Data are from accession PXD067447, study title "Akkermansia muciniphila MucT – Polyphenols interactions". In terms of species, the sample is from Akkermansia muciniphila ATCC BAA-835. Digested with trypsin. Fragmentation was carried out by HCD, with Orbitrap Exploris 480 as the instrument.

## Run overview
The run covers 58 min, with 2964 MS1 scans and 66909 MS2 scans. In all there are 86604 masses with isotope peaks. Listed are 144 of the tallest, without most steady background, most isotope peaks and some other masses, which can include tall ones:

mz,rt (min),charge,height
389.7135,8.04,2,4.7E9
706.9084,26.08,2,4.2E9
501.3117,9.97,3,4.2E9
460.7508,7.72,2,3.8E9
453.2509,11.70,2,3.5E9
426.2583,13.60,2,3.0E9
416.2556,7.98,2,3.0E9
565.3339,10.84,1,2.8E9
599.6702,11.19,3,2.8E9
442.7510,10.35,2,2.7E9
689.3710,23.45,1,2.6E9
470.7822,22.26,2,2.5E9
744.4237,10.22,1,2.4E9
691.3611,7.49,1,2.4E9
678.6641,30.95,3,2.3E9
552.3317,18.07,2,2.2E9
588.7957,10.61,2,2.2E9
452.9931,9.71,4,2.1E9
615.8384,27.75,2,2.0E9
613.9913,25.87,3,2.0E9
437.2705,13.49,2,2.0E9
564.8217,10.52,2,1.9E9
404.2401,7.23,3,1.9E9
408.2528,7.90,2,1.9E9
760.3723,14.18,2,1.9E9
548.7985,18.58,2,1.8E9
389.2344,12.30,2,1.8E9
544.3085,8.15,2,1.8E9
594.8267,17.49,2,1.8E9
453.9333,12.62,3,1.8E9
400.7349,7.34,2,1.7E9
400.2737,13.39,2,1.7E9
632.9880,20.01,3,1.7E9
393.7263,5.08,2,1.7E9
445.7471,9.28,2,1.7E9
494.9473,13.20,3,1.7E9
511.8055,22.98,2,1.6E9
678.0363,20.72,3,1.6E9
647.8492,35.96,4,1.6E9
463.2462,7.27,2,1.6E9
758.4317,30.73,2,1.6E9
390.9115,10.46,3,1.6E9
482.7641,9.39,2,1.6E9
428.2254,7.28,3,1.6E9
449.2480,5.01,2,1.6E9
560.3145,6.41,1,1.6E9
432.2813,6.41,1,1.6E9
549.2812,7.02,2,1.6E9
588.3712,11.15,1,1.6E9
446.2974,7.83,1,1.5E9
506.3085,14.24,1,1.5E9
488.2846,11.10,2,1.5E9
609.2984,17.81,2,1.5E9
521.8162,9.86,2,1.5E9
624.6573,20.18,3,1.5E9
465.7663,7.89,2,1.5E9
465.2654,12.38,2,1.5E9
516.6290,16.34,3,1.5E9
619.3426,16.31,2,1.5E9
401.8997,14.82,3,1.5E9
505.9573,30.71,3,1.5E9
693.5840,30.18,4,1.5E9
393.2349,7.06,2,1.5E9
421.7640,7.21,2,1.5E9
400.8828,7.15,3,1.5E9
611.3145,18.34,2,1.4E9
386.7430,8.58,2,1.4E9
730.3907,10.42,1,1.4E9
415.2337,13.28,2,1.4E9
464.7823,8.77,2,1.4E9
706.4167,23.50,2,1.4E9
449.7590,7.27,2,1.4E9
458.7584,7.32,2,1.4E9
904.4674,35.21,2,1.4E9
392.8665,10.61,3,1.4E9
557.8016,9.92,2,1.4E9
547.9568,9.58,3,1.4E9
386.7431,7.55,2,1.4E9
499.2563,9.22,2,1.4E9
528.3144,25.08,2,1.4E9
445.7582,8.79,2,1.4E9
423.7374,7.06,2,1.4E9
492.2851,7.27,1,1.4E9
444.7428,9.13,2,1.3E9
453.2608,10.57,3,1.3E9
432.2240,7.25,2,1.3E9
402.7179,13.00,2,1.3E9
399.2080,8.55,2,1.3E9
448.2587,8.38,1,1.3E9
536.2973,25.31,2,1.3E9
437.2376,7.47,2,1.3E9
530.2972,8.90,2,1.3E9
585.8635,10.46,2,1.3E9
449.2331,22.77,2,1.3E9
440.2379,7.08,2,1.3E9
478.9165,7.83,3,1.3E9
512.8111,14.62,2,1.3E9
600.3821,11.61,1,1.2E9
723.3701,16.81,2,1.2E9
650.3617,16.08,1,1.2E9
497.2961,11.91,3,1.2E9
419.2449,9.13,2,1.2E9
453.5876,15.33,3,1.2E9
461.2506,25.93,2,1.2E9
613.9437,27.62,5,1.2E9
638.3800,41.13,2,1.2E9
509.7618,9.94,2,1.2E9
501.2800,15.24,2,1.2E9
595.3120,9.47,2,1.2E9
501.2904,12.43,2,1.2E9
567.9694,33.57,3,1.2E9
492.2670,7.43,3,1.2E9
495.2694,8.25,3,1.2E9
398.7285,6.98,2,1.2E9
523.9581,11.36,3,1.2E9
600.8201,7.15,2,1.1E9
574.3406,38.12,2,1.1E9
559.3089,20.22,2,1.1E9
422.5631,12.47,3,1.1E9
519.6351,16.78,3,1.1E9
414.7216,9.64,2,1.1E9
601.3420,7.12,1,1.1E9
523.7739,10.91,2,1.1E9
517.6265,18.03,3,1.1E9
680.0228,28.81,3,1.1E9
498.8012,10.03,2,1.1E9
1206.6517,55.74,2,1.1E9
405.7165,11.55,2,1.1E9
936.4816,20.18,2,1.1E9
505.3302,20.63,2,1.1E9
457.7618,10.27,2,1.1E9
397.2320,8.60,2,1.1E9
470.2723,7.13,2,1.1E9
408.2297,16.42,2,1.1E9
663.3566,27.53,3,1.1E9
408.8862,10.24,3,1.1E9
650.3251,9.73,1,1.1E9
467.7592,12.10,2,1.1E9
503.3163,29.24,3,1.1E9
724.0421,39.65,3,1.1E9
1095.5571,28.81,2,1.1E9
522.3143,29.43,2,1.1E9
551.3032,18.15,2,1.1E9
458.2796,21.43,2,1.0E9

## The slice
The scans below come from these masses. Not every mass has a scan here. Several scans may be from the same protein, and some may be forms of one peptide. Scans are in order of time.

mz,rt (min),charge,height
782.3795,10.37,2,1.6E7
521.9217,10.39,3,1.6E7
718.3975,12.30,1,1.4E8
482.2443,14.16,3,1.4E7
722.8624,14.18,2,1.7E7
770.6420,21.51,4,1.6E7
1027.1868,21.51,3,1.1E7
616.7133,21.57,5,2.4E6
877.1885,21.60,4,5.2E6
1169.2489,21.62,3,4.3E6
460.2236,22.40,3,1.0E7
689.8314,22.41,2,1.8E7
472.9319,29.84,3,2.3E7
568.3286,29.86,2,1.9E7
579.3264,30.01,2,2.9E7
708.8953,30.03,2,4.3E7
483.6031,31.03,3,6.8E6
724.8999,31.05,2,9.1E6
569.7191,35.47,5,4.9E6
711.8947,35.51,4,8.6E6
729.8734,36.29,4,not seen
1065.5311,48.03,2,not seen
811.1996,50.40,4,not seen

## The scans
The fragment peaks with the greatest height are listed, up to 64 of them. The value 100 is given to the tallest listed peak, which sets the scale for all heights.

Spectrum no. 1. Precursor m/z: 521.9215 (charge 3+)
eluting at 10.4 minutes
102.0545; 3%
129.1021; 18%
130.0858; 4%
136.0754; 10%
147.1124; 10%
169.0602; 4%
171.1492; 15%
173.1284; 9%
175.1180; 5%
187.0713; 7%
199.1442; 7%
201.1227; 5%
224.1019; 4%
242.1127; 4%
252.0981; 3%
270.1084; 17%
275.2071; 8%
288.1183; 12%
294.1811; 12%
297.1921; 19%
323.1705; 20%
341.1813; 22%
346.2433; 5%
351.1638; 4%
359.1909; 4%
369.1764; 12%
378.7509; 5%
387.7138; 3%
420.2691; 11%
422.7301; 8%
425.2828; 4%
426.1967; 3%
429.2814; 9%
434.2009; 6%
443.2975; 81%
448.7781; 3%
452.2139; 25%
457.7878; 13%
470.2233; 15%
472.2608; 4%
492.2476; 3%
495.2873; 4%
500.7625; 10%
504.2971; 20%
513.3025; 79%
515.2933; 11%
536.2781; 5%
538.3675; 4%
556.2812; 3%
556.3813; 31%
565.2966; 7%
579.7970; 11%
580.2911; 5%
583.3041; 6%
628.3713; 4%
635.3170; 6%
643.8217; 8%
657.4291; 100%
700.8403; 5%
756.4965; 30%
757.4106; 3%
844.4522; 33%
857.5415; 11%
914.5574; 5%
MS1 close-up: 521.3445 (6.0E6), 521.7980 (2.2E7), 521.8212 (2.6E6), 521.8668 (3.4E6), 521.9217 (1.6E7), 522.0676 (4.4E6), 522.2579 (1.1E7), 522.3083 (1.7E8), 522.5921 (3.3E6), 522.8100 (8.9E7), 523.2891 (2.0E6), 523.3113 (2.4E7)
ID: YNQSAPENESLRR [fairly confident]
Assigned peaks: 579.7970 y(10)^2; 500.7625 y(8)^2; 136.0754 Imm-Y; 643.8217 y(11)^2; 635.3170 y(11)-NH3^2; 700.8403 y(12)^2; 536.2781 y(9)^2; 175.1180 y(1); 102.0545 Imm-E; 387.7138 y(6)^2; 492.2476 y(8)-NH3^2
Probable co-eluting peptide: EGTVTLPAKK (2+), giving 147.1124 y(1); 187.0713 b(2); 275.2071 y(2); 288.1183 b(3); 346.2433 y(3); 443.2975 y(4); 556.3813 y(5); 657.4291 y(6); 756.4965 y(7); 857.5415 y(8); 914.5574 y(9)

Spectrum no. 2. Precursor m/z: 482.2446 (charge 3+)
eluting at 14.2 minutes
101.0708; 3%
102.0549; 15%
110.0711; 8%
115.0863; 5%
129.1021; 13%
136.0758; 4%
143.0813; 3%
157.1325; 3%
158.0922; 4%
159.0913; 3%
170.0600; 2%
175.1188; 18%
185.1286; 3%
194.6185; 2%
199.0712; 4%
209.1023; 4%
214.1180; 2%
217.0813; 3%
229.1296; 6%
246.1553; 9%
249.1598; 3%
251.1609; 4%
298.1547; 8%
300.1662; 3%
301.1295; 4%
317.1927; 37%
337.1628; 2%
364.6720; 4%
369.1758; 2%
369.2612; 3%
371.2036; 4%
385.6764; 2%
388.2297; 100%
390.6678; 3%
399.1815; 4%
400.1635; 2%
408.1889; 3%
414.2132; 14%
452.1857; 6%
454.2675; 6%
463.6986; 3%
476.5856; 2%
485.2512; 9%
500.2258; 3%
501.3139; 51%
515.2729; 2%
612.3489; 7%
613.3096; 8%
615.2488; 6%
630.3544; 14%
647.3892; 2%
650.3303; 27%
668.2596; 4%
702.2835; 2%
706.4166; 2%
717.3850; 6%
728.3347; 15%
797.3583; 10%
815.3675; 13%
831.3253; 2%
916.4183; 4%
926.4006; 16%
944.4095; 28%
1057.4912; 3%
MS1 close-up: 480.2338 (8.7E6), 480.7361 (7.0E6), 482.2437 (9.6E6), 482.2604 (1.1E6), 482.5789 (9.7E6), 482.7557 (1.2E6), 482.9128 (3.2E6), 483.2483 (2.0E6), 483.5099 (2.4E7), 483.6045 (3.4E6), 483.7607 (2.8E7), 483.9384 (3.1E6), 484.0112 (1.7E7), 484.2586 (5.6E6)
ID: LYHAQDSELAAAR [confident]
Assigned peaks: 388.2297 y(4); 501.3139 y(5); 317.1927 y(3); 944.4095 b(8); 175.1188 y(1); 926.4006 b(8)-H2O; 728.3347 b(6); 102.0549 Imm-E; 414.2132 b(3); 630.3544 y(6); 815.3675 b(7); 797.3583 b(7)-H2O; 485.2512 b(4); 246.1553 y(2); 110.0711 Imm-H; 298.1547 b(5)-H2O^2; 613.3096 b(5); 612.3489 y(6)-H2O; 229.1296 y(2)-NH3; 452.1857 internal HAQD; 717.3850 y(7); 115.0863 internal AA-CO; 158.0922 y(1)-NH3; 364.6720 b(6)^2; 916.4183 a(8); 399.1815 b(7)-H2O^2; 301.1295 internal YH; 199.0712 internal SE-H2O; 209.1023 internal HA; 251.1609 y(5)^2; 371.2036 y(4)-NH3; 136.0758 Imm-Y; 463.6986 b(8)-H2O^2; 300.1662 y(3)-NH3; 217.0813 internal SE; 143.0813 internal AA; 157.1325 internal LA-CO; 1057.4912 b(9); 185.1286 internal LA; 500.2258 internal YHAQ; 408.1889 b(7)^2; 101.0708 Imm-Q; 249.1598 a(2); 214.1180 internal AAA; 194.6185 y(4)^2; 337.1628 internal HAQ

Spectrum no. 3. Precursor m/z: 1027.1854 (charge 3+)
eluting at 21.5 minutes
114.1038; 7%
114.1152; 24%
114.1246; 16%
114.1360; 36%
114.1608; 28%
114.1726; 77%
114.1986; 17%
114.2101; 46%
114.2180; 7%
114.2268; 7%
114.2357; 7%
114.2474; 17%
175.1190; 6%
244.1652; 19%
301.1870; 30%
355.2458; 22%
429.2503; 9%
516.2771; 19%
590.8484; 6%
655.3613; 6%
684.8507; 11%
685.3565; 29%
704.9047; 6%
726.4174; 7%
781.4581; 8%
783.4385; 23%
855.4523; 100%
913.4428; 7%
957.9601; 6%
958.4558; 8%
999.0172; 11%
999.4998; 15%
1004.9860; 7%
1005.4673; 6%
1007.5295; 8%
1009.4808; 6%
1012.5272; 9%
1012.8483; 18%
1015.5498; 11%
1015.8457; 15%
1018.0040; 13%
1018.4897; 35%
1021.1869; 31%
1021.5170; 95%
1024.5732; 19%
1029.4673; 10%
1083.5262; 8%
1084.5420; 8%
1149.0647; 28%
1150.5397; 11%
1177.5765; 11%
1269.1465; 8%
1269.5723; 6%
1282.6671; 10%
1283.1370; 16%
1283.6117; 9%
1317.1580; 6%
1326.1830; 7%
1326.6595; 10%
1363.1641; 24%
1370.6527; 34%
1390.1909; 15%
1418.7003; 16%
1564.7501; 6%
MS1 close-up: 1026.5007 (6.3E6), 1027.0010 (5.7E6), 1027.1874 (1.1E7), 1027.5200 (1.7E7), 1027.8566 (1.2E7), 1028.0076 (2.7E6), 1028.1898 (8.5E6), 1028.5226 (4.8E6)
ID: VVRPVTEKDREVWDTGENGEGPLSQGPK [confident]
Assigned peaks: 855.4523 b(14)^2; 1021.5170 prec-NH3^3; 1370.6527 y(14); 1021.1869 prec-H2O^3; 301.1870 y(3); 1149.0647 b(20)^2; 1363.1641 y(25)^2; 783.4385 y(8); 355.2458 b(3); 1024.5732 b(9); 516.2771 y(5); 244.1652 y(2); 1418.7003 b(26)^2; 1390.1909 b(25)^2; 999.0172 b(17)^2; 1177.5765 b(21)^2; 429.2503 y(4); 1084.5420 b(19)^2; 1083.5262 y(11); 781.4581 b(7); 726.4174 y(7); 1326.1830 b(24)^2; 1317.1580 b(24)-H2O^2; 704.9047 b(12)^2; 655.3613 b(11)^2; 590.8484 b(10)^2

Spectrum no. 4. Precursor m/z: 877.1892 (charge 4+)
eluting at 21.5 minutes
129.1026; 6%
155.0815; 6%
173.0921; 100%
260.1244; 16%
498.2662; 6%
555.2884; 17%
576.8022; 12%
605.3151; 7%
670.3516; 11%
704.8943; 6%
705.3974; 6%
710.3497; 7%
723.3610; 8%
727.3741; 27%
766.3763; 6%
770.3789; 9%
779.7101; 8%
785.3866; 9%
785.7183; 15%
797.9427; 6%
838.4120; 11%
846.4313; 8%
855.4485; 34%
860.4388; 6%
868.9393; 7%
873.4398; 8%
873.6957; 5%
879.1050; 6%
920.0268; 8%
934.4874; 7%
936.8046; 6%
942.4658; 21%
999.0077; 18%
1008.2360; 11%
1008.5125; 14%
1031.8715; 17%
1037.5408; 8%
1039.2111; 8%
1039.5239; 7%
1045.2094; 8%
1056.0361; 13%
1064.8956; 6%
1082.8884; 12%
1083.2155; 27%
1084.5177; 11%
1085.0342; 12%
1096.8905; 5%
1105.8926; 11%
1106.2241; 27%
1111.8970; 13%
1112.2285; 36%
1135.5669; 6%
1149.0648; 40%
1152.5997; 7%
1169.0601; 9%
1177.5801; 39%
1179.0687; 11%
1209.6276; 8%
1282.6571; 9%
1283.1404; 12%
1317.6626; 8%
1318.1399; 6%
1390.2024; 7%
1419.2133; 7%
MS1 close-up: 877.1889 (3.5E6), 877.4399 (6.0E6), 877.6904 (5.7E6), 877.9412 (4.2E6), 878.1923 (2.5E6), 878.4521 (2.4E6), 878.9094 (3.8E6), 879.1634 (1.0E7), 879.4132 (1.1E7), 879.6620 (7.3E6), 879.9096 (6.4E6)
Against scan 3, the neutral mass is about 426.19 Da heavier. Shared peaks include that scan's b(12)^2, b(17)^2, b(20)^2, b(21)^2 and b(25)^2. Shifted by that mass: that scan's y(2) to 670.3516 (y(7) here), y(3) to 727.3741 (y(8) here), y(5) to 942.4658 (y(10) here), y(7) to 1152.5997 (y(12) here), y(8) to 1209.6276 (y(13) here).
ID: VVRPVTEKDREVWDTGENGEGPLSQGPKANSPG [fairly confident]
Assigned peaks: 173.0921 y(2); 1149.0648 b(20)^2; 1177.5801 b(21)^2; 1112.2285 b(31)^3 M+1; 727.3741 y(8); 1083.2155 b(30)^3 M+1; 942.4658 y(10); 999.0077 b(17)^2; 555.2884 y(6)-H2O; 260.1244 y(3); 785.7183 b(21)^3 M+1; 1111.8970 b(31)^3; 1056.0361 b(18)^2; 1082.8884 b(30)^3; 576.8022 y(12)^2; 838.4120 y(9)-NH3; 670.3516 y(7); 1169.0601 b(21)-NH3^2; 1282.6571 b(23)^2; 785.3866 b(21)^3; 1209.6276 y(13); 723.3610 b(19)^3; 1037.5408 y(11)-H2O; 1317.6626 b(24)-NH3^2; 934.4874 b(16)^2; 1390.2024 b(25)^2; 710.3497 y(8)-NH3; 1152.5997 y(12); 605.3151 y(13)^2; 705.3974 b(12)^2 M+1; 797.9427 b(13)^2; 1135.5669 y(12)-NH3; 704.8943 b(12)^2; 766.3763 b(20)^3; 155.0815 y(2)-H2O; 498.2662 internal PKANS

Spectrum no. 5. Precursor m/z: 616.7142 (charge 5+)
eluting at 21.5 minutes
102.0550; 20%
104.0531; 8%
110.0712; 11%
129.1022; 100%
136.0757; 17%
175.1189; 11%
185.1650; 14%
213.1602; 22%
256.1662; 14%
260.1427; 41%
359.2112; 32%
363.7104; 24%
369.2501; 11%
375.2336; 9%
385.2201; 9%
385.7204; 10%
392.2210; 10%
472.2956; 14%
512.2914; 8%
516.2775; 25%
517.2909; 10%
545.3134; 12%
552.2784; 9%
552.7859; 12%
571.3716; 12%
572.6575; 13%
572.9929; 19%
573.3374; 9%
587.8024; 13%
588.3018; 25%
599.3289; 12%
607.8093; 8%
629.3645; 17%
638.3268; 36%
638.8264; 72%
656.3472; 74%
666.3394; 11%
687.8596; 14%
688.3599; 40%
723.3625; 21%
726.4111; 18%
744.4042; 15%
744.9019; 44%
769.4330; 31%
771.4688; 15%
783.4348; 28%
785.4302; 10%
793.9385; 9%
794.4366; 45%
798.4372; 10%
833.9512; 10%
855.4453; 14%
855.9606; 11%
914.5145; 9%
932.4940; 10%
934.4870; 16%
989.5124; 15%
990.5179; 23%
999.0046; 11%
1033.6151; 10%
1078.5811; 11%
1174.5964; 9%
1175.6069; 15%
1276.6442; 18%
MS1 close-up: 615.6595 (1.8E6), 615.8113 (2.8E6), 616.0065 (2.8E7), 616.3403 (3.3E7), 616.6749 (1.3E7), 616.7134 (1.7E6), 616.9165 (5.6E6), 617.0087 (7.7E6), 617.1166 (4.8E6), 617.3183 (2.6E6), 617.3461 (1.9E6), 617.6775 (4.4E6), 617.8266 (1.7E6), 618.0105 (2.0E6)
The same neutral mass as scan 3, in a different charge state and at about the same time. The peaks in common include that scan's b(14)^2, b(17)^2, y(5), y(7) and y(8).
ID: VVRPVTEKDREVWDTGENGEGPLSQGPK [fairly confident]
Assigned peaks: 129.1022 y(1)-H2O; 783.4348 y(8); 516.2775 y(5); 363.7104 y(7)^2; 723.3625 b(19)^3; 102.0550 Imm-E; 726.4111 y(7); 629.3645 y(6); 934.4870 b(16)^2; 855.4453 b(14)^2; 666.3394 b(17)^3; 999.0046 b(17)^2; 392.2210 y(8)^2
Probable co-eluting peptide: MKVLVTGGAGYIGSHTVR (3+), giving 175.1189 y(1); 260.1427 b(2); 359.2112 b(3); 375.2336 y(3); 472.2956 b(4); 512.2914 y(4); 599.3289 y(5); 656.3472 y(6); 769.4330 y(7); 914.5145 b(10); 932.4940 y(8); 989.5124 y(9); 1174.5964 y(12)

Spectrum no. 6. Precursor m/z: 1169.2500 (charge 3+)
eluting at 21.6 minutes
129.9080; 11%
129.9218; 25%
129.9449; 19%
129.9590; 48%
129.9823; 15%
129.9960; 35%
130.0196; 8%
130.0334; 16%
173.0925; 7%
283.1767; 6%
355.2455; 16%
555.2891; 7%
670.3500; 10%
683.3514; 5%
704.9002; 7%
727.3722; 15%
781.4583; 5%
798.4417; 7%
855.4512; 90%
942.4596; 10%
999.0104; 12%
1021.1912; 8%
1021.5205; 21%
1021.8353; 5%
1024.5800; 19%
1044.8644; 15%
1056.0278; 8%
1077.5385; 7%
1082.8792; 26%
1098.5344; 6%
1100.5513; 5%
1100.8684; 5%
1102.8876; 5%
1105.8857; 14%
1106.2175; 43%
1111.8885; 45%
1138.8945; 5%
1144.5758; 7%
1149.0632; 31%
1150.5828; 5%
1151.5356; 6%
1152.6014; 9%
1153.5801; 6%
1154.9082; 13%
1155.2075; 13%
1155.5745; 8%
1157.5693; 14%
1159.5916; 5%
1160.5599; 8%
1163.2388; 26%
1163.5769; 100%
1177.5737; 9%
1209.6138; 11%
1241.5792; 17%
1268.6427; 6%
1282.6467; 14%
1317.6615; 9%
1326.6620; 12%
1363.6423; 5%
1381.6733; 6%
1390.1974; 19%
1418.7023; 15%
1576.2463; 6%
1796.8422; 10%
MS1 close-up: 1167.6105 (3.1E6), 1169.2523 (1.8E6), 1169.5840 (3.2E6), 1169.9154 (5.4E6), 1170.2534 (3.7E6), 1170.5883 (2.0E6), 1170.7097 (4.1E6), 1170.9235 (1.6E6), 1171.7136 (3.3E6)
Same neutral mass as scan 4, in a different charge state and at about the same time. Shared peaks include that scan's b(23)^2, b(25)^2, y(2), y(7), y(8), y(10), y(12) and y(13).
ID: VVRPVTEKDREVWDTGENGEGPLSQGPKANSPG [fairly confident]
Assigned peaks: 1163.5769 prec-NH3^3; 855.4512 b(14)^2; 1149.0632 b(20)^2; 1163.2388 prec-H2O^3; 1390.1974 b(25)^2; 1024.5800 b(9); 1241.5792 y(24)^2; 355.2455 b(3); 727.3722 y(8); 1418.7023 b(26)^2; 1282.6467 b(23)^2; 999.0104 b(17)^2; 1209.6138 y(13); 670.3500 y(7); 1796.8422 y(19); 942.4596 y(10); 1177.5737 b(21)^2; 1152.6014 y(12); 1056.0278 b(18)^2; 173.0925 y(2); 555.2891 y(6)-H2O; 704.9002 b(12)^2; 1381.6733 b(25)-NH3^2; 283.1767 internal GPK; 1576.2463 y(30)^2; 781.4583 b(7)

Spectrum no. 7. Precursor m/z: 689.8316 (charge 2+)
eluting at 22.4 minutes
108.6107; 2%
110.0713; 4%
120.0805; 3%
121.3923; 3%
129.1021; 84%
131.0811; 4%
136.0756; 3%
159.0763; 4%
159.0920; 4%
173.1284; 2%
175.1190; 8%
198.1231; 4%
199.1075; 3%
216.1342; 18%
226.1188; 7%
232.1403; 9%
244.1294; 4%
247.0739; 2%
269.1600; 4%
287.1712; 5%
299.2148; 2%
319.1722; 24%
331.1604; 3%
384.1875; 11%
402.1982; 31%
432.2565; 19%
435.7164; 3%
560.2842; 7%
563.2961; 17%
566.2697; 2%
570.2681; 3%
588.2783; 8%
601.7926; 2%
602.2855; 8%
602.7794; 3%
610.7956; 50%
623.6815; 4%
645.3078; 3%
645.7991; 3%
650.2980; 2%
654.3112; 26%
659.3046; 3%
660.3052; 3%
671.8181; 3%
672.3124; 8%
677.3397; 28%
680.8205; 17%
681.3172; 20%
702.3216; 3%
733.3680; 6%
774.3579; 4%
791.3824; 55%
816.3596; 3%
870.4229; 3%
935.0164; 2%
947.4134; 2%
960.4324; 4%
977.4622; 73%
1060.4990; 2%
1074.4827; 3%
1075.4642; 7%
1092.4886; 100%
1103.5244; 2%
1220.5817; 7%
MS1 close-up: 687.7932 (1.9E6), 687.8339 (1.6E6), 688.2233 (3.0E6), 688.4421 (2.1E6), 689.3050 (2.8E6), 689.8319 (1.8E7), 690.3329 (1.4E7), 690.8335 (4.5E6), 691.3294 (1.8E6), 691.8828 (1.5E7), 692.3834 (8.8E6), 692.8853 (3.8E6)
ID: ASKDWNNMLSGR [confident]
Assigned peaks: 1092.4886 y(9); 977.4622 y(8); 791.3824 y(7); 610.7956 y(10)^2; 402.1982 b(4); 677.3397 y(6); 654.3112 y(11)^2; 319.1722 y(3); 681.3172 prec-NH3^2; 432.2565 y(4); 216.1342 internal SK; 680.8205 prec-H2O^2; 563.2961 y(5); 384.1875 b(4)-H2O; 232.1403 y(2); 175.1190 y(1); 588.2783 b(5); 602.2855 y(10)-NH3^2; 1220.5817 y(10); 560.2842 a(5); 1075.4642 y(9)-NH3; 287.1712 b(3); 774.3579 y(7)-NH3; 198.1231 internal SK-H2O; 131.0811 a(2); 960.4324 y(8)-NH3; 244.1294 internal KD; 269.1600 b(3)-H2O; 159.0763 b(2); 159.0920 Imm-W; 331.1604 internal SKD; 602.7794 b(11)^2; 645.7991 y(11)-NH3^2; 702.3216 b(6); 645.3078 y(11)-H2O^2; 570.2681 b(5)-H2O; 1074.4827 y(9)-H2O; 816.3596 b(7); 601.7926 y(10)-H2O^2

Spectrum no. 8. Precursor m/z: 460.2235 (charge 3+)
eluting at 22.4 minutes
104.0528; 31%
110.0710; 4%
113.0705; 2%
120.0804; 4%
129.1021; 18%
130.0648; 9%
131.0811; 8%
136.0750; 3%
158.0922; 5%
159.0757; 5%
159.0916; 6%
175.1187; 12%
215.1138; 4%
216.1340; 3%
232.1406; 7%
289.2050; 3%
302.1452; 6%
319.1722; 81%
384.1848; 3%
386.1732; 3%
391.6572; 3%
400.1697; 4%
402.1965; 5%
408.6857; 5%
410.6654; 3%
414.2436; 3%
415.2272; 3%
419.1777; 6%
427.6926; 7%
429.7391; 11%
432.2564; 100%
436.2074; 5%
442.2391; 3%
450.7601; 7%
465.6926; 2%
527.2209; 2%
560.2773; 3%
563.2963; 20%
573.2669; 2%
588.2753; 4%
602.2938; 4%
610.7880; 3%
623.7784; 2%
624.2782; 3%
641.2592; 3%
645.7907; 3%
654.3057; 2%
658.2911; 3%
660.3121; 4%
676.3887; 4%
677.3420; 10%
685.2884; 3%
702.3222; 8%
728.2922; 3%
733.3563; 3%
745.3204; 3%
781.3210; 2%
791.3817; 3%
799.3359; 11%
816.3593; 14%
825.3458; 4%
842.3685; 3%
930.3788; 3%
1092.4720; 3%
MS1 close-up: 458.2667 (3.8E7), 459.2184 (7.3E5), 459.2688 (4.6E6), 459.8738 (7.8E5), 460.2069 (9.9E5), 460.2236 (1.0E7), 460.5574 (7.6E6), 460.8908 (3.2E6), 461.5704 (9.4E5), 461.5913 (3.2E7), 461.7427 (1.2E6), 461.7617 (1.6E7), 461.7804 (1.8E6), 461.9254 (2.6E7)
Same neutral mass as scan 7, in a different charge state and at about the same time. The peaks in common include scan 7's y(3), y(4), y(5), y(6), y(7), y(9), y(10)^2 and y(11)^2.
ID: ASKDWNNMLSGR [confident]
Assigned peaks: 432.2564 y(4); 319.1722 y(3); 104.0528 Imm-M; 563.2963 y(5); 816.3593 b(7); 175.1187 y(1); 799.3359 b(7)-NH3; 677.3420 y(6); 702.3222 b(6); 131.0811 a(2); 232.1406 y(2); 159.0916 Imm-W; 302.1452 y(3)-NH3; 159.0757 b(2); 158.0922 y(1)-NH3; 408.6857 b(7)^2; 402.1965 b(4); 215.1138 y(2)-NH3; 602.2938 y(10)-NH3^2; 660.3121 y(6)-NH3; 400.1697 b(7)-NH3^2; 588.2753 b(5); 685.2884 b(6)-NH3; 645.7907 y(11)-NH3^2; 414.2436 y(4)-H2O; 930.3788 b(8)-NH3; 415.2272 y(4)-NH3; 1092.4720 y(9); 216.1340 internal SK; 610.7880 y(10)^2; 791.3817 y(7); 384.1848 b(4)-H2O; 654.3057 y(11)^2; 465.6926 b(8)-NH3^2

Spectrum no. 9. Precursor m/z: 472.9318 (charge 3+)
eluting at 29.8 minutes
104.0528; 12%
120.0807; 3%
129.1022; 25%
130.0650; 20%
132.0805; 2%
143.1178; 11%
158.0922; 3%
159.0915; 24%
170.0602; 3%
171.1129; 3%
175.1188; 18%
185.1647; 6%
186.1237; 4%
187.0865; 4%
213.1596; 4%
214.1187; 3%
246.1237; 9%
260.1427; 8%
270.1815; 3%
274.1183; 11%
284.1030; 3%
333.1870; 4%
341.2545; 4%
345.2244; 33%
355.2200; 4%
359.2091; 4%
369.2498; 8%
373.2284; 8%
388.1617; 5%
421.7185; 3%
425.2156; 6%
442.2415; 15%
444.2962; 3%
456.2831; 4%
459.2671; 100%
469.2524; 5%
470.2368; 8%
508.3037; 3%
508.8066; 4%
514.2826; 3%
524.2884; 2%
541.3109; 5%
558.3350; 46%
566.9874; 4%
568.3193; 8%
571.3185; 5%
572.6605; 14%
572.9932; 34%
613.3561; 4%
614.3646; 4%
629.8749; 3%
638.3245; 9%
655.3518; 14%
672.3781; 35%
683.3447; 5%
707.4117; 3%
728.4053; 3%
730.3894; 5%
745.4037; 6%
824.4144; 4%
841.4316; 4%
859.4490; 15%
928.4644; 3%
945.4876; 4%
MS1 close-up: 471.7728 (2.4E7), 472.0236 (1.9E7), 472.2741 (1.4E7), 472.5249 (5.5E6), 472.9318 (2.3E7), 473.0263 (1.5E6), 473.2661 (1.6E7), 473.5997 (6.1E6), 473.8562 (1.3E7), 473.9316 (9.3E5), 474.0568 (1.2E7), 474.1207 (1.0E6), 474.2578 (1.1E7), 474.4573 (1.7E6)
ID: MKLVSWNVNGLR [confident]
Assigned peaks: 459.2671 y(4); 558.3350 y(5); 672.3781 y(6); 345.2244 y(3); 159.0915 Imm-W; 175.1188 y(1); 859.4490 b(7); 442.2415 y(4)-NH3; 655.3518 y(6)-NH3; 104.0528 Imm-M; 274.1183 internal SW; 143.1178 internal GL-CO; 246.1237 internal SW-CO; 373.2284 b(3); 260.1427 b(2); 185.1647 internal LV-CO; 745.4037 b(6); 541.3109 b(5)-H2O; 388.1617 internal SWN; 945.4876 y(8); 186.1237 internal NV-CO; 213.1596 internal LV; 841.4316 b(7)-H2O; 355.2200 b(3)-H2O; 341.2545 internal KLV; 158.0922 y(1)-NH3; 928.4644 y(8)-NH3; 214.1187 internal NV; 421.7185 b(7)-NH3^2; 171.1129 internal GL

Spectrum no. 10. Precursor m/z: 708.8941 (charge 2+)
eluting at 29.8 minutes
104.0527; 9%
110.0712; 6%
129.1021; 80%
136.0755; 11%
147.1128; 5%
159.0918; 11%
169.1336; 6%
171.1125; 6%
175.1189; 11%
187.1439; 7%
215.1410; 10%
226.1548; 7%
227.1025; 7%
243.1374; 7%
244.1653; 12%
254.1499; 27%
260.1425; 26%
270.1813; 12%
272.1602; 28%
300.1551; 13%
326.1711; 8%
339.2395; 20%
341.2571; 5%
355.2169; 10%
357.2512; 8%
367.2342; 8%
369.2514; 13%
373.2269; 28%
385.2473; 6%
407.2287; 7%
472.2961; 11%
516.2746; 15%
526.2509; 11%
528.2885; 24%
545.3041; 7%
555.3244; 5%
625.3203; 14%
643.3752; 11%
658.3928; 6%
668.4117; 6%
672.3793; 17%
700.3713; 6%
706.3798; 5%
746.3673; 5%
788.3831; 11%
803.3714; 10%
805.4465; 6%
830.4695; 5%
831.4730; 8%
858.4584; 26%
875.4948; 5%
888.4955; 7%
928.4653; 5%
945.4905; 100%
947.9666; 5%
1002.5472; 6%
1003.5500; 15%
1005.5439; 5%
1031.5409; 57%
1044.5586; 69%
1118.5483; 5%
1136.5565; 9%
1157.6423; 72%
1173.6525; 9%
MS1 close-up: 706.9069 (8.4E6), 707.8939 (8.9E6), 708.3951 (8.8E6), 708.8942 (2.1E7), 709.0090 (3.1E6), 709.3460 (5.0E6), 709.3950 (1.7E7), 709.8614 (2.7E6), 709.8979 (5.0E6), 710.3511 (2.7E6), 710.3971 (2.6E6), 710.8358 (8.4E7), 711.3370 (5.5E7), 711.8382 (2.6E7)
The same neutral mass as scan 9, at another charge and at about the same time. The peaks in common include scan 9's b(2), b(3), y(1), y(6) and y(8).
ID: MKLVSWNVNGLR [confident]
Assigned peaks: 945.4905 y(8); 1157.6423 y(10); 1044.5586 y(9); 373.2269 b(3); 858.4584 y(7); 260.1425 b(2); 672.3793 y(6); 643.3752 y(11)^2; 159.0918 Imm-W; 472.2961 b(4); 175.1189 y(1); 355.2169 b(3)-H2O; 104.0527 Imm-M; 341.2571 internal KLV; 928.4653 y(8)-NH3
Probable co-eluting peptide: LGTIPEVAEVYPK (2+), giving 147.1128 y(1); 171.1125 b(2); 244.1653 y(2); 272.1602 b(3); 385.2473 b(4); 407.2287 y(3); 706.3798 y(6); 805.4465 y(7); 1031.5409 y(9)

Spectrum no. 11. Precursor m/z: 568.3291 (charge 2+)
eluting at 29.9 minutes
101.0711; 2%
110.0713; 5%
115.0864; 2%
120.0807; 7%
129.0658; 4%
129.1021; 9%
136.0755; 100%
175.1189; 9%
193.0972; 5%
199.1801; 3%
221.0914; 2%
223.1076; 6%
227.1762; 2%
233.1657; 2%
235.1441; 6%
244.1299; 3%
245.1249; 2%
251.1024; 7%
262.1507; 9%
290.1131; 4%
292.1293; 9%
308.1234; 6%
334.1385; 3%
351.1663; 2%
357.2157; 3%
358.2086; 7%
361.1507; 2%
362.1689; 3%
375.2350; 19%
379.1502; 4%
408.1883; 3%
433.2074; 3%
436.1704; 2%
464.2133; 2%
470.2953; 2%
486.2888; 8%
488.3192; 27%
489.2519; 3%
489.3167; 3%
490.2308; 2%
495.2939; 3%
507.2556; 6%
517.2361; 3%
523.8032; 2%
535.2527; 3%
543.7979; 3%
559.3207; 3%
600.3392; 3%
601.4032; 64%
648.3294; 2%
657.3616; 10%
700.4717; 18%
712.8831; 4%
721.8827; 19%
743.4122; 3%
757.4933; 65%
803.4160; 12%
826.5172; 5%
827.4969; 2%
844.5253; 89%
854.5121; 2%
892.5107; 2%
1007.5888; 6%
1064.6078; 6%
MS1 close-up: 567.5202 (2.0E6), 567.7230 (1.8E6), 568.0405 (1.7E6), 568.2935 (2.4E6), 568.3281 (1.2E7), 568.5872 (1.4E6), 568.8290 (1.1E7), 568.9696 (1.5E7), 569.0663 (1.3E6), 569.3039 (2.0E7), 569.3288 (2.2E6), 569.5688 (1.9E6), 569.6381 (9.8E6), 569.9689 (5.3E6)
ID: AGYSGVLILSR [confident]
Assigned peaks: 136.0755 Imm-Y; 844.5253 y(8); 757.4933 y(7); 601.4032 y(5); 488.3192 y(4); 375.2350 y(3); 700.4717 y(6); 262.1507 y(2); 175.1189 y(1); 292.1293 b(3); 358.2086 y(3)-NH3; 251.1024 internal YS; 1007.5888 y(9); 507.2556 a(6); 308.1234 internal GYS; 223.1076 internal YS-CO; 1064.6078 y(10); 193.0972 internal GY-CO; 826.5172 y(8)-H2O; 129.0658 b(2); 290.1131 internal GYS-H2O; 535.2527 b(6); 244.1299 internal SGV; 743.4122 b(8)-H2O; 559.3207 prec-H2O^2; 495.2939 y(9)-H2O^2; 357.2157 internal SGVL; 199.1801 internal LI-CO; 517.2361 b(6)-H2O; 221.0914 internal GY; 227.1762 internal LI; 648.3294 b(7); 101.0711 a(2); 827.4969 y(8)-NH3; 523.8032 y(10)-H2O^2; 245.1249 y(2)-NH3; 361.1507 b(4)-H2O

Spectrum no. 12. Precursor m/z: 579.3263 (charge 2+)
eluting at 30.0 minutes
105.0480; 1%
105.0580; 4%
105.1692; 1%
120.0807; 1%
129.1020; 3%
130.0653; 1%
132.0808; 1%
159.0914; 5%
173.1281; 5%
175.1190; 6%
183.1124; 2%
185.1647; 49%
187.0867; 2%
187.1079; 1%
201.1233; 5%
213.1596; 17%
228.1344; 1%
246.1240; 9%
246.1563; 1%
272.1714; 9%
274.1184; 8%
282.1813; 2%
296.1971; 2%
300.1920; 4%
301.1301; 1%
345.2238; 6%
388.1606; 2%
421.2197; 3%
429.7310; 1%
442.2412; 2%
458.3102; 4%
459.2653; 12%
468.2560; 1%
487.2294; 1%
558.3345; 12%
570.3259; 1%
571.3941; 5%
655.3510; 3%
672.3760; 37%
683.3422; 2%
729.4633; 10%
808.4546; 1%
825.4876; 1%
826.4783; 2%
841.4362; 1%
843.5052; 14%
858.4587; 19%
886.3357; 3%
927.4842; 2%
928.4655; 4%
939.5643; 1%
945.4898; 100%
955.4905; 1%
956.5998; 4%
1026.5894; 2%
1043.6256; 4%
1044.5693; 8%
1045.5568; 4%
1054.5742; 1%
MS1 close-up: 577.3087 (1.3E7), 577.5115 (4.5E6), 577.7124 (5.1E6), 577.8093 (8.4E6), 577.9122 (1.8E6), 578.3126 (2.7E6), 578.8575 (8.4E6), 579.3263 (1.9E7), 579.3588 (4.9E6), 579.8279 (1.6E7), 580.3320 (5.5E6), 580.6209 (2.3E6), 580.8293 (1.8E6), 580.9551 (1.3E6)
Relative to scan 9, this peptide measures about 259.14 Da lighter. Shared peaks include that scan's y(1), y(3), y(4), y(5), y(6) and y(8).
ID: LVSWNVNGLR [confident]
Assigned peaks: 945.4898 y(8); 185.1647 a(2); 672.3760 y(6); 858.4587 y(7); 213.1596 b(2); 459.2653 y(4); 558.3345 y(5); 246.1240 internal SW-CO; 274.1184 internal SW; 175.1190 y(1); 345.2238 y(3); 159.0914 Imm-W; 928.4655 y(8)-NH3; 300.1920 b(3); 655.3510 y(6)-NH3; 421.2197 y(7)-NH3^2; 388.1606 internal SWN; 927.4842 y(8)-H2O; 442.2412 y(4)-NH3; 282.1813 b(3)-H2O; 468.2560 b(4)-H2O; 841.4362 y(7)-NH3; 187.1079 internal VS; 487.2294 internal VSWN; 429.7310 y(7)^2; 301.1301 internal WN
Probable co-eluting peptide: LSLNGTIIVAR (2+), giving 201.1233 b(2); 246.1563 y(2); 458.3102 y(4); 571.3941 y(5); 729.4633 y(7); 843.5052 y(8); 1043.6256 y(10)

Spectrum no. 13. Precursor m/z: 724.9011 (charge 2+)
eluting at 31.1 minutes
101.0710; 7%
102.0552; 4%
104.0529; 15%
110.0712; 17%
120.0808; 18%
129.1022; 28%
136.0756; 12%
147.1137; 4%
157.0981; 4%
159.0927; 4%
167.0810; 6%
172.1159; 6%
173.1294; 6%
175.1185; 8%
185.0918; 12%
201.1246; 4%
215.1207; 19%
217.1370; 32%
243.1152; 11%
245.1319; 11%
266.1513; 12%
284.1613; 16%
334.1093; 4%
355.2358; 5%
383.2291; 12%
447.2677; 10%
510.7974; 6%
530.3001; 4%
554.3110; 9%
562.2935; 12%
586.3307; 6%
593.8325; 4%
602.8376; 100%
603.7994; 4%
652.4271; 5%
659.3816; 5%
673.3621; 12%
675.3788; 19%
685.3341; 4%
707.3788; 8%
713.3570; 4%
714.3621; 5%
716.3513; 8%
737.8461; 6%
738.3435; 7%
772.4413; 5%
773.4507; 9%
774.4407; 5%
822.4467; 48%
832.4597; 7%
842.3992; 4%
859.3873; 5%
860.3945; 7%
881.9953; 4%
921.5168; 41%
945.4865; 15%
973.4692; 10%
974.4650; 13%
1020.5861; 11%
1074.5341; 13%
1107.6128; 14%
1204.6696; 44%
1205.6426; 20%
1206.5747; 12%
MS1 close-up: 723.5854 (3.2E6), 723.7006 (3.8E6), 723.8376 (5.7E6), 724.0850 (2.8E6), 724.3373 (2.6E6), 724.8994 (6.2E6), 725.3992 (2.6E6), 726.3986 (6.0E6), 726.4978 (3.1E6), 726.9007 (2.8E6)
ID: MLPSVVFLDSKGR [confident]
Assigned peaks: 602.8376 y(11)^2; 822.4467 y(7); 1204.6696 y(11); 921.5168 y(8); 217.1370 a(2); 675.3788 y(6); 120.0808 Imm-F; 284.1613 internal PSV; 104.0529 Imm-M; 1107.6128 y(10); 266.1513 internal PSV-H2O; 383.2291 internal PSVV; 185.0918 internal PS; 562.2935 y(5); 1020.5861 y(9); 245.1319 b(2); 447.2677 y(4); 554.3110 y(10)^2; 175.1185 y(1); 510.7974 y(9)^2; 167.0810 internal PS-H2O; 659.3816 y(12)^2; 593.8325 y(11)-H2O^2; 530.3001 internal PSVVF; 157.0981 internal PS-CO

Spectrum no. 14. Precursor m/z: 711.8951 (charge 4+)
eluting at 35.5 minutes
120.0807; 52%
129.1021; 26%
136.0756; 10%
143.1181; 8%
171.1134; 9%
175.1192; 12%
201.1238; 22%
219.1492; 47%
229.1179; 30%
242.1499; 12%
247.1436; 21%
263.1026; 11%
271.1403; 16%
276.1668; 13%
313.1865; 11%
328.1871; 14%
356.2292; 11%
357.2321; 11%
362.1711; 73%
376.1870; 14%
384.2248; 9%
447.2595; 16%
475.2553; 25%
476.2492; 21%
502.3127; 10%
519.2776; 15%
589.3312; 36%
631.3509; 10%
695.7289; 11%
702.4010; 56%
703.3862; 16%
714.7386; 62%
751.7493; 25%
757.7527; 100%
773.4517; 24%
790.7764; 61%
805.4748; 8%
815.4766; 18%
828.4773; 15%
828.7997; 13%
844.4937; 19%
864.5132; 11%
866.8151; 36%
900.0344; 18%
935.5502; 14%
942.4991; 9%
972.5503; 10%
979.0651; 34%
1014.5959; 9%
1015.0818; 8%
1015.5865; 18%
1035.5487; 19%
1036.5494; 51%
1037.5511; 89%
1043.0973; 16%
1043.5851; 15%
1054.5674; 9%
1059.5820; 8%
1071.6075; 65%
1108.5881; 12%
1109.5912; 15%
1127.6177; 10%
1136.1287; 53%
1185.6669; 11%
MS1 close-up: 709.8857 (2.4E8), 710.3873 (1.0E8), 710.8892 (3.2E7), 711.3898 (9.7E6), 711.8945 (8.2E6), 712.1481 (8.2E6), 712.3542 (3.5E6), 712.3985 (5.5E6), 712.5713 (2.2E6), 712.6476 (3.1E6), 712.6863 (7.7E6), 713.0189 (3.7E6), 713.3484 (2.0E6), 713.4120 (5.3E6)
ID: VFDLVEGGASAASLREKVSLLAEKAQR [confident]
Assigned peaks: 757.7527 y(22)^3; 362.1711 b(3); 1071.6075 y(21)^2; 714.7386 y(21)^3; 790.7764 y(23)^3; 702.4010 y(6); 1136.1287 y(22)^2; 120.0807 Imm-F; 219.1492 a(2); 866.8151 y(25)^3; 979.0651 y(18)^2; 229.1179 internal DL; 475.2553 b(4); 201.1238 internal SL; 247.1436 b(2); 1015.5865 y(9); 815.4766 y(7); 900.0344 y(16)^2; 1043.0973 y(20)^2; 447.2595 a(4); 828.4773 y(24)^3; 328.1871 internal DLV; 376.1870 internal FDL; 935.5502 y(17)^2; 175.1192 y(1); 695.7289 y(20)^3; 864.5132 y(15)^2; 263.1026 internal FD; 1185.6669 y(23)^2; 502.3127 y(4); 631.3509 y(5); 1127.6177 y(22)-NH3^2; 1014.5959 y(19)^2
Probable co-eluting peptide: GIDGFTGANDGASGAAAILETAR (3+), giving 171.1134 b(2); 476.2492 y(4); 589.3312 y(5); 773.4517 y(7); 844.4937 y(8); 972.5503 y(10); 1059.5820 y(11)

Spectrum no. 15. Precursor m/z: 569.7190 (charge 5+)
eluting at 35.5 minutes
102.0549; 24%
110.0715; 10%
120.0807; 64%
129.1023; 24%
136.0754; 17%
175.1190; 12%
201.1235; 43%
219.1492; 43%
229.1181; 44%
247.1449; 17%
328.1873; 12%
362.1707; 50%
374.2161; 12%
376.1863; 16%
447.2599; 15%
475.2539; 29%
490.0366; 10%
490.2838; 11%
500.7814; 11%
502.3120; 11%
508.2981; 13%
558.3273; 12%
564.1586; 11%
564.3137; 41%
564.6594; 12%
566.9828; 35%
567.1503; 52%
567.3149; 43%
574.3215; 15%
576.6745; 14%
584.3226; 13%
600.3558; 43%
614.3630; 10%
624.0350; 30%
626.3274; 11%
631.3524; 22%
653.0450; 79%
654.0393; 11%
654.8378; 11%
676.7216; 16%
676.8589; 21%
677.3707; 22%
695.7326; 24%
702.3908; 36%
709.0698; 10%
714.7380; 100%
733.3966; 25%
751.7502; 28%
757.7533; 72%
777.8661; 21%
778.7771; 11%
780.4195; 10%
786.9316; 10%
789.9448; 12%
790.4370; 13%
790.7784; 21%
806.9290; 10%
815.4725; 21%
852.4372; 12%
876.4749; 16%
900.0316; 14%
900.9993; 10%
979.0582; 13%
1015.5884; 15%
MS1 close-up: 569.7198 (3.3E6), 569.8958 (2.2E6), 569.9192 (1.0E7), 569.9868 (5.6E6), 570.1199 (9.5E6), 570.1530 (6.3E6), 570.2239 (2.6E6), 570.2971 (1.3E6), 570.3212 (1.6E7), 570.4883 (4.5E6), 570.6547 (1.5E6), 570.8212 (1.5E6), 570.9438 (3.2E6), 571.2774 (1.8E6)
The same neutral mass as scan 14, in a different charge state and at about the same time. The peaks in common include that scan's y(7), y(9), y(16)^2, y(18)^2, y(20)^3, y(21)^3, y(22)^3 and y(23)^3.
ID: VFDLVEGGASAASLREKVSLLAEKAQR [confident]
Assigned peaks: 714.7380 y(21)^3; 653.0450 y(18)^3; 757.7533 y(22)^3; 120.0807 Imm-F; 362.1707 b(3); 229.1181 internal DL; 201.1235 internal SL; 600.3558 y(16)^3; 219.1492 a(2); 702.3908 y(6); 624.0350 y(17)^3; 475.2539 b(4); 695.7326 y(20)^3; 102.0549 Imm-E; 677.3707 b(20)^3; 631.3524 y(5); 815.4725 y(7); 790.7784 y(23)^3; 247.1449 b(2); 376.1863 internal FDL; 676.7216 y(19)^3; 574.3215 b(5); 447.2599 a(4); 1015.5884 y(9); 576.6745 y(15)^3; 900.0316 y(16)^2; 508.2981 y(9)^2; 979.0582 y(18)^2; 328.1873 internal DLV; 175.1190 y(1); 374.2161 y(3); 502.3120 y(4)

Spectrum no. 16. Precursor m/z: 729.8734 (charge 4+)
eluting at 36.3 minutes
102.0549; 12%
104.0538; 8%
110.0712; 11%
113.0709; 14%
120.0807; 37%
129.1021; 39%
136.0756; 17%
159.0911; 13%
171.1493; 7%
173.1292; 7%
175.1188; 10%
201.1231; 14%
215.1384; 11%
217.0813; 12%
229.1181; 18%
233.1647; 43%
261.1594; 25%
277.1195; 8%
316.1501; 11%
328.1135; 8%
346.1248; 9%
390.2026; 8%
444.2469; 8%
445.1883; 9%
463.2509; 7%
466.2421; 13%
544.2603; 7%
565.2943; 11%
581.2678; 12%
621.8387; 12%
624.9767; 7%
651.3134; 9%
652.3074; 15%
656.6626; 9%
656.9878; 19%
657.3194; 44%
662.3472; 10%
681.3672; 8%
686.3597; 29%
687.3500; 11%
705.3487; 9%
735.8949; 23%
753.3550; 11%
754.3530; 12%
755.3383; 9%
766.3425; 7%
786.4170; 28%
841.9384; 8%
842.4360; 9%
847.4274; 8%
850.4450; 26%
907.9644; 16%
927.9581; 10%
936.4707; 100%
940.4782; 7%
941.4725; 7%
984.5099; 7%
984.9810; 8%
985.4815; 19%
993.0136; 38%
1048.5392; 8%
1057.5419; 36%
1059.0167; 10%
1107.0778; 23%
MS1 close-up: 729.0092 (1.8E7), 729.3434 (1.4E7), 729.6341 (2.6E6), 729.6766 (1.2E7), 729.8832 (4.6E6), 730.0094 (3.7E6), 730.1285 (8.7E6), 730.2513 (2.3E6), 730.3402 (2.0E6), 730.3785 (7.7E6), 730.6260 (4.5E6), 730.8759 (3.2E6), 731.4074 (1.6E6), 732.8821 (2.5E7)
ID: unassigned

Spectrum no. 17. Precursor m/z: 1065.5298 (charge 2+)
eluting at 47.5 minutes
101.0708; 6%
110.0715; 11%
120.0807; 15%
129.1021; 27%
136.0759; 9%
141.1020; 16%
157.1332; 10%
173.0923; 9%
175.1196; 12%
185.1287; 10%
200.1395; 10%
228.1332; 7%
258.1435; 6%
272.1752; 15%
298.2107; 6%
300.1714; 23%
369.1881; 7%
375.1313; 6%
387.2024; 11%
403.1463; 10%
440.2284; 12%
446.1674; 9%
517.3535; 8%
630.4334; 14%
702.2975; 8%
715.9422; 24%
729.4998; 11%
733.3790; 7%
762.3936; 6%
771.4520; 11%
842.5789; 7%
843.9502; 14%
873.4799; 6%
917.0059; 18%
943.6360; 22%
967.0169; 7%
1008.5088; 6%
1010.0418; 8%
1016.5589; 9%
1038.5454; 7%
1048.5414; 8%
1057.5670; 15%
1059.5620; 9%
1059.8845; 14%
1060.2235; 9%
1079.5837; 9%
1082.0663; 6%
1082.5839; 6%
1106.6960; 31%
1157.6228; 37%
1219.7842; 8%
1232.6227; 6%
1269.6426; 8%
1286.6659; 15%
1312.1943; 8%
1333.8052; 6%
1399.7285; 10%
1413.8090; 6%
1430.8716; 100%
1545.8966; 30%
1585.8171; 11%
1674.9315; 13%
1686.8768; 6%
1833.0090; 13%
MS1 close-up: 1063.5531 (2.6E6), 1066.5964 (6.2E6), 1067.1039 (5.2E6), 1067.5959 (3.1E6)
ID: GMADAVDALEPDVLCLQEIK [fairly confident]
Assigned peaks: 1157.6228 y(10); 129.1021 y(1)-H2O; 1286.6659 y(11); 1585.8171 y(14); 1399.7285 y(12); 446.1674 b(5); 1269.6426 y(11)-NH3; 733.3790 y(6); 375.1313 b(4); 101.0708 Imm-Q

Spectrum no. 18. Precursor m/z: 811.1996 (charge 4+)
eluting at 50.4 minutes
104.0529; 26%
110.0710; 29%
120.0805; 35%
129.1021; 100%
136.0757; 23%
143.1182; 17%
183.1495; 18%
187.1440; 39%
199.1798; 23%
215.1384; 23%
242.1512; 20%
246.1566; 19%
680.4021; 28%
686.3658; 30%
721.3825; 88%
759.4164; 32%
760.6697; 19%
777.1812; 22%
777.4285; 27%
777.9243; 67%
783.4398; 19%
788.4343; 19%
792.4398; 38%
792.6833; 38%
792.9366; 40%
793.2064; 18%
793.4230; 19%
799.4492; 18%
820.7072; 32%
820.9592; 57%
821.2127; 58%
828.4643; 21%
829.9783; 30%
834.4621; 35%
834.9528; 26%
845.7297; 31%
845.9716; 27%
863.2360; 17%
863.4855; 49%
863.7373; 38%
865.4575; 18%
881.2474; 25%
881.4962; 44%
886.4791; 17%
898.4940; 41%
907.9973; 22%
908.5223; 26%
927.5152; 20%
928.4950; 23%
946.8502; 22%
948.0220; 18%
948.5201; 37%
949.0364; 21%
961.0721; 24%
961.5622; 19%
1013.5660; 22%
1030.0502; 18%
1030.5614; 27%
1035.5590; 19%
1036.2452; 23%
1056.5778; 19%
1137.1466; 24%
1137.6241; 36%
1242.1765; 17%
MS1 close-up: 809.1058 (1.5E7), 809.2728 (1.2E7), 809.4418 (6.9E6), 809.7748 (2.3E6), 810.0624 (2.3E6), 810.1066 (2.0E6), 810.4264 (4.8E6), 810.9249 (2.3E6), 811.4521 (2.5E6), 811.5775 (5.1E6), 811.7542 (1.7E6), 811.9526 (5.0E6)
ID: QGLEFALPITIEDGVWIGGHAVIAPGVRIGR [tentative]
Assigned peaks: 120.0805 Imm-F; 759.4164 b(7); 829.9783 y(16)^2; 110.0710 Imm-H; 680.4021 y(14)^2; 1137.1466 y(22)^2; 828.4643 y(24)^3; 1030.0502 y(20)^2; 1242.1765 y(24)^2

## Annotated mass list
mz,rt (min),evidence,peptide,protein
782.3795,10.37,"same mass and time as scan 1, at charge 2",YNQSAPENESLRR,Acetyltransferase (B2UNB1)
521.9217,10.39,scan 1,YNQSAPENESLRR,Acetyltransferase (B2UNB1)
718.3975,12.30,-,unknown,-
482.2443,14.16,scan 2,LYHAQDSELAAAR,Acetyltransferase (B2UNB1)
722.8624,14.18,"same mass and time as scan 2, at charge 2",LYHAQDSELAAAR,Acetyltransferase (B2UNB1)
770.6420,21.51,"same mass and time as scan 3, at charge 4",VVRPVTEKDREVWDTGENGEGPLSQGPK,Acetyltransferase (B2UNB1)
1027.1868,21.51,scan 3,VVRPVTEKDREVWDTGENGEGPLSQGPK,Acetyltransferase (B2UNB1)
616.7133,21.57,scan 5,VVRPVTEKDREVWDTGENGEGPLSQGPK,Acetyltransferase (B2UNB1)
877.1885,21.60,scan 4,VVRPVTEKDREVWDTGENGEGPLSQGPKANSPG,Acetyltransferase (B2UNB1)
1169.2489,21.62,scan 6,VVRPVTEKDREVWDTGENGEGPLSQGPKANSPG,Acetyltransferase (B2UNB1)
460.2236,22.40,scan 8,ASKDWNNMLSGR,Acetyltransferase (B2UNB1)
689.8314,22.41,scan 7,ASKDWNNMLSGR,Acetyltransferase (B2UNB1)
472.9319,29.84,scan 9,MKLVSWNVNGLR,Exodeoxyribonuclease III Xth (B2UQQ5)
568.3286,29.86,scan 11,AGYSGVLILSR,Exodeoxyribonuclease III Xth (B2UQQ5)
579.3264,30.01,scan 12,LVSWNVNGLR,Exodeoxyribonuclease III Xth (B2UQQ5)
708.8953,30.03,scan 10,MKLVSWNVNGLR,Exodeoxyribonuclease III Xth (B2UQQ5)
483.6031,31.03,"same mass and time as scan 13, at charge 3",MLPSVVFLDSKGR,Thioredoxin family protein (B2UPA6)
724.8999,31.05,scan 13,MLPSVVFLDSKGR,Thioredoxin family protein (B2UPA6)
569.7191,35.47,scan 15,VFDLVEGGASAASLREKVSLLAEKAQR,Thioredoxin family protein (B2UPA6)
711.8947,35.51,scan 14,VFDLVEGGASAASLREKVSLLAEKAQR,Thioredoxin family protein (B2UPA6)
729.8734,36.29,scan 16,unknown,-
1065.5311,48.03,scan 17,GMADAVDALEPDVLCLQEIK,Exodeoxyribonuclease III Xth (B2UQQ5)
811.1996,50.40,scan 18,QGLEFALPITIEDGVWIGGHAVIAPGVRIGR (uncertain),"Acetyltransferase (B2UNB1), if the peptide is right"

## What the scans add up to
- Scans 1, 2, 3, 4, 5, 6, 7 and 8: 5 peptides of Acetyltransferase (Amuc_0384, B2UNB1). These scans cover residues 2-26, 36-48 and 181-213 of its 213 residues. Scan 18 may belong here too.
- Scans 9, 10, 11, 12 and 17: 4 peptides of Exodeoxyribonuclease III Xth (Amuc_0958, B2UQQ5). These scans cover residues 1-12, 18-37 and 62-72 of its 253 residues.
- Scans 13, 14 and 15: 2 peptides of Thioredoxin family protein (Amuc_2067, B2UPA6). These scans cover residues 110-149 of its 331 residues.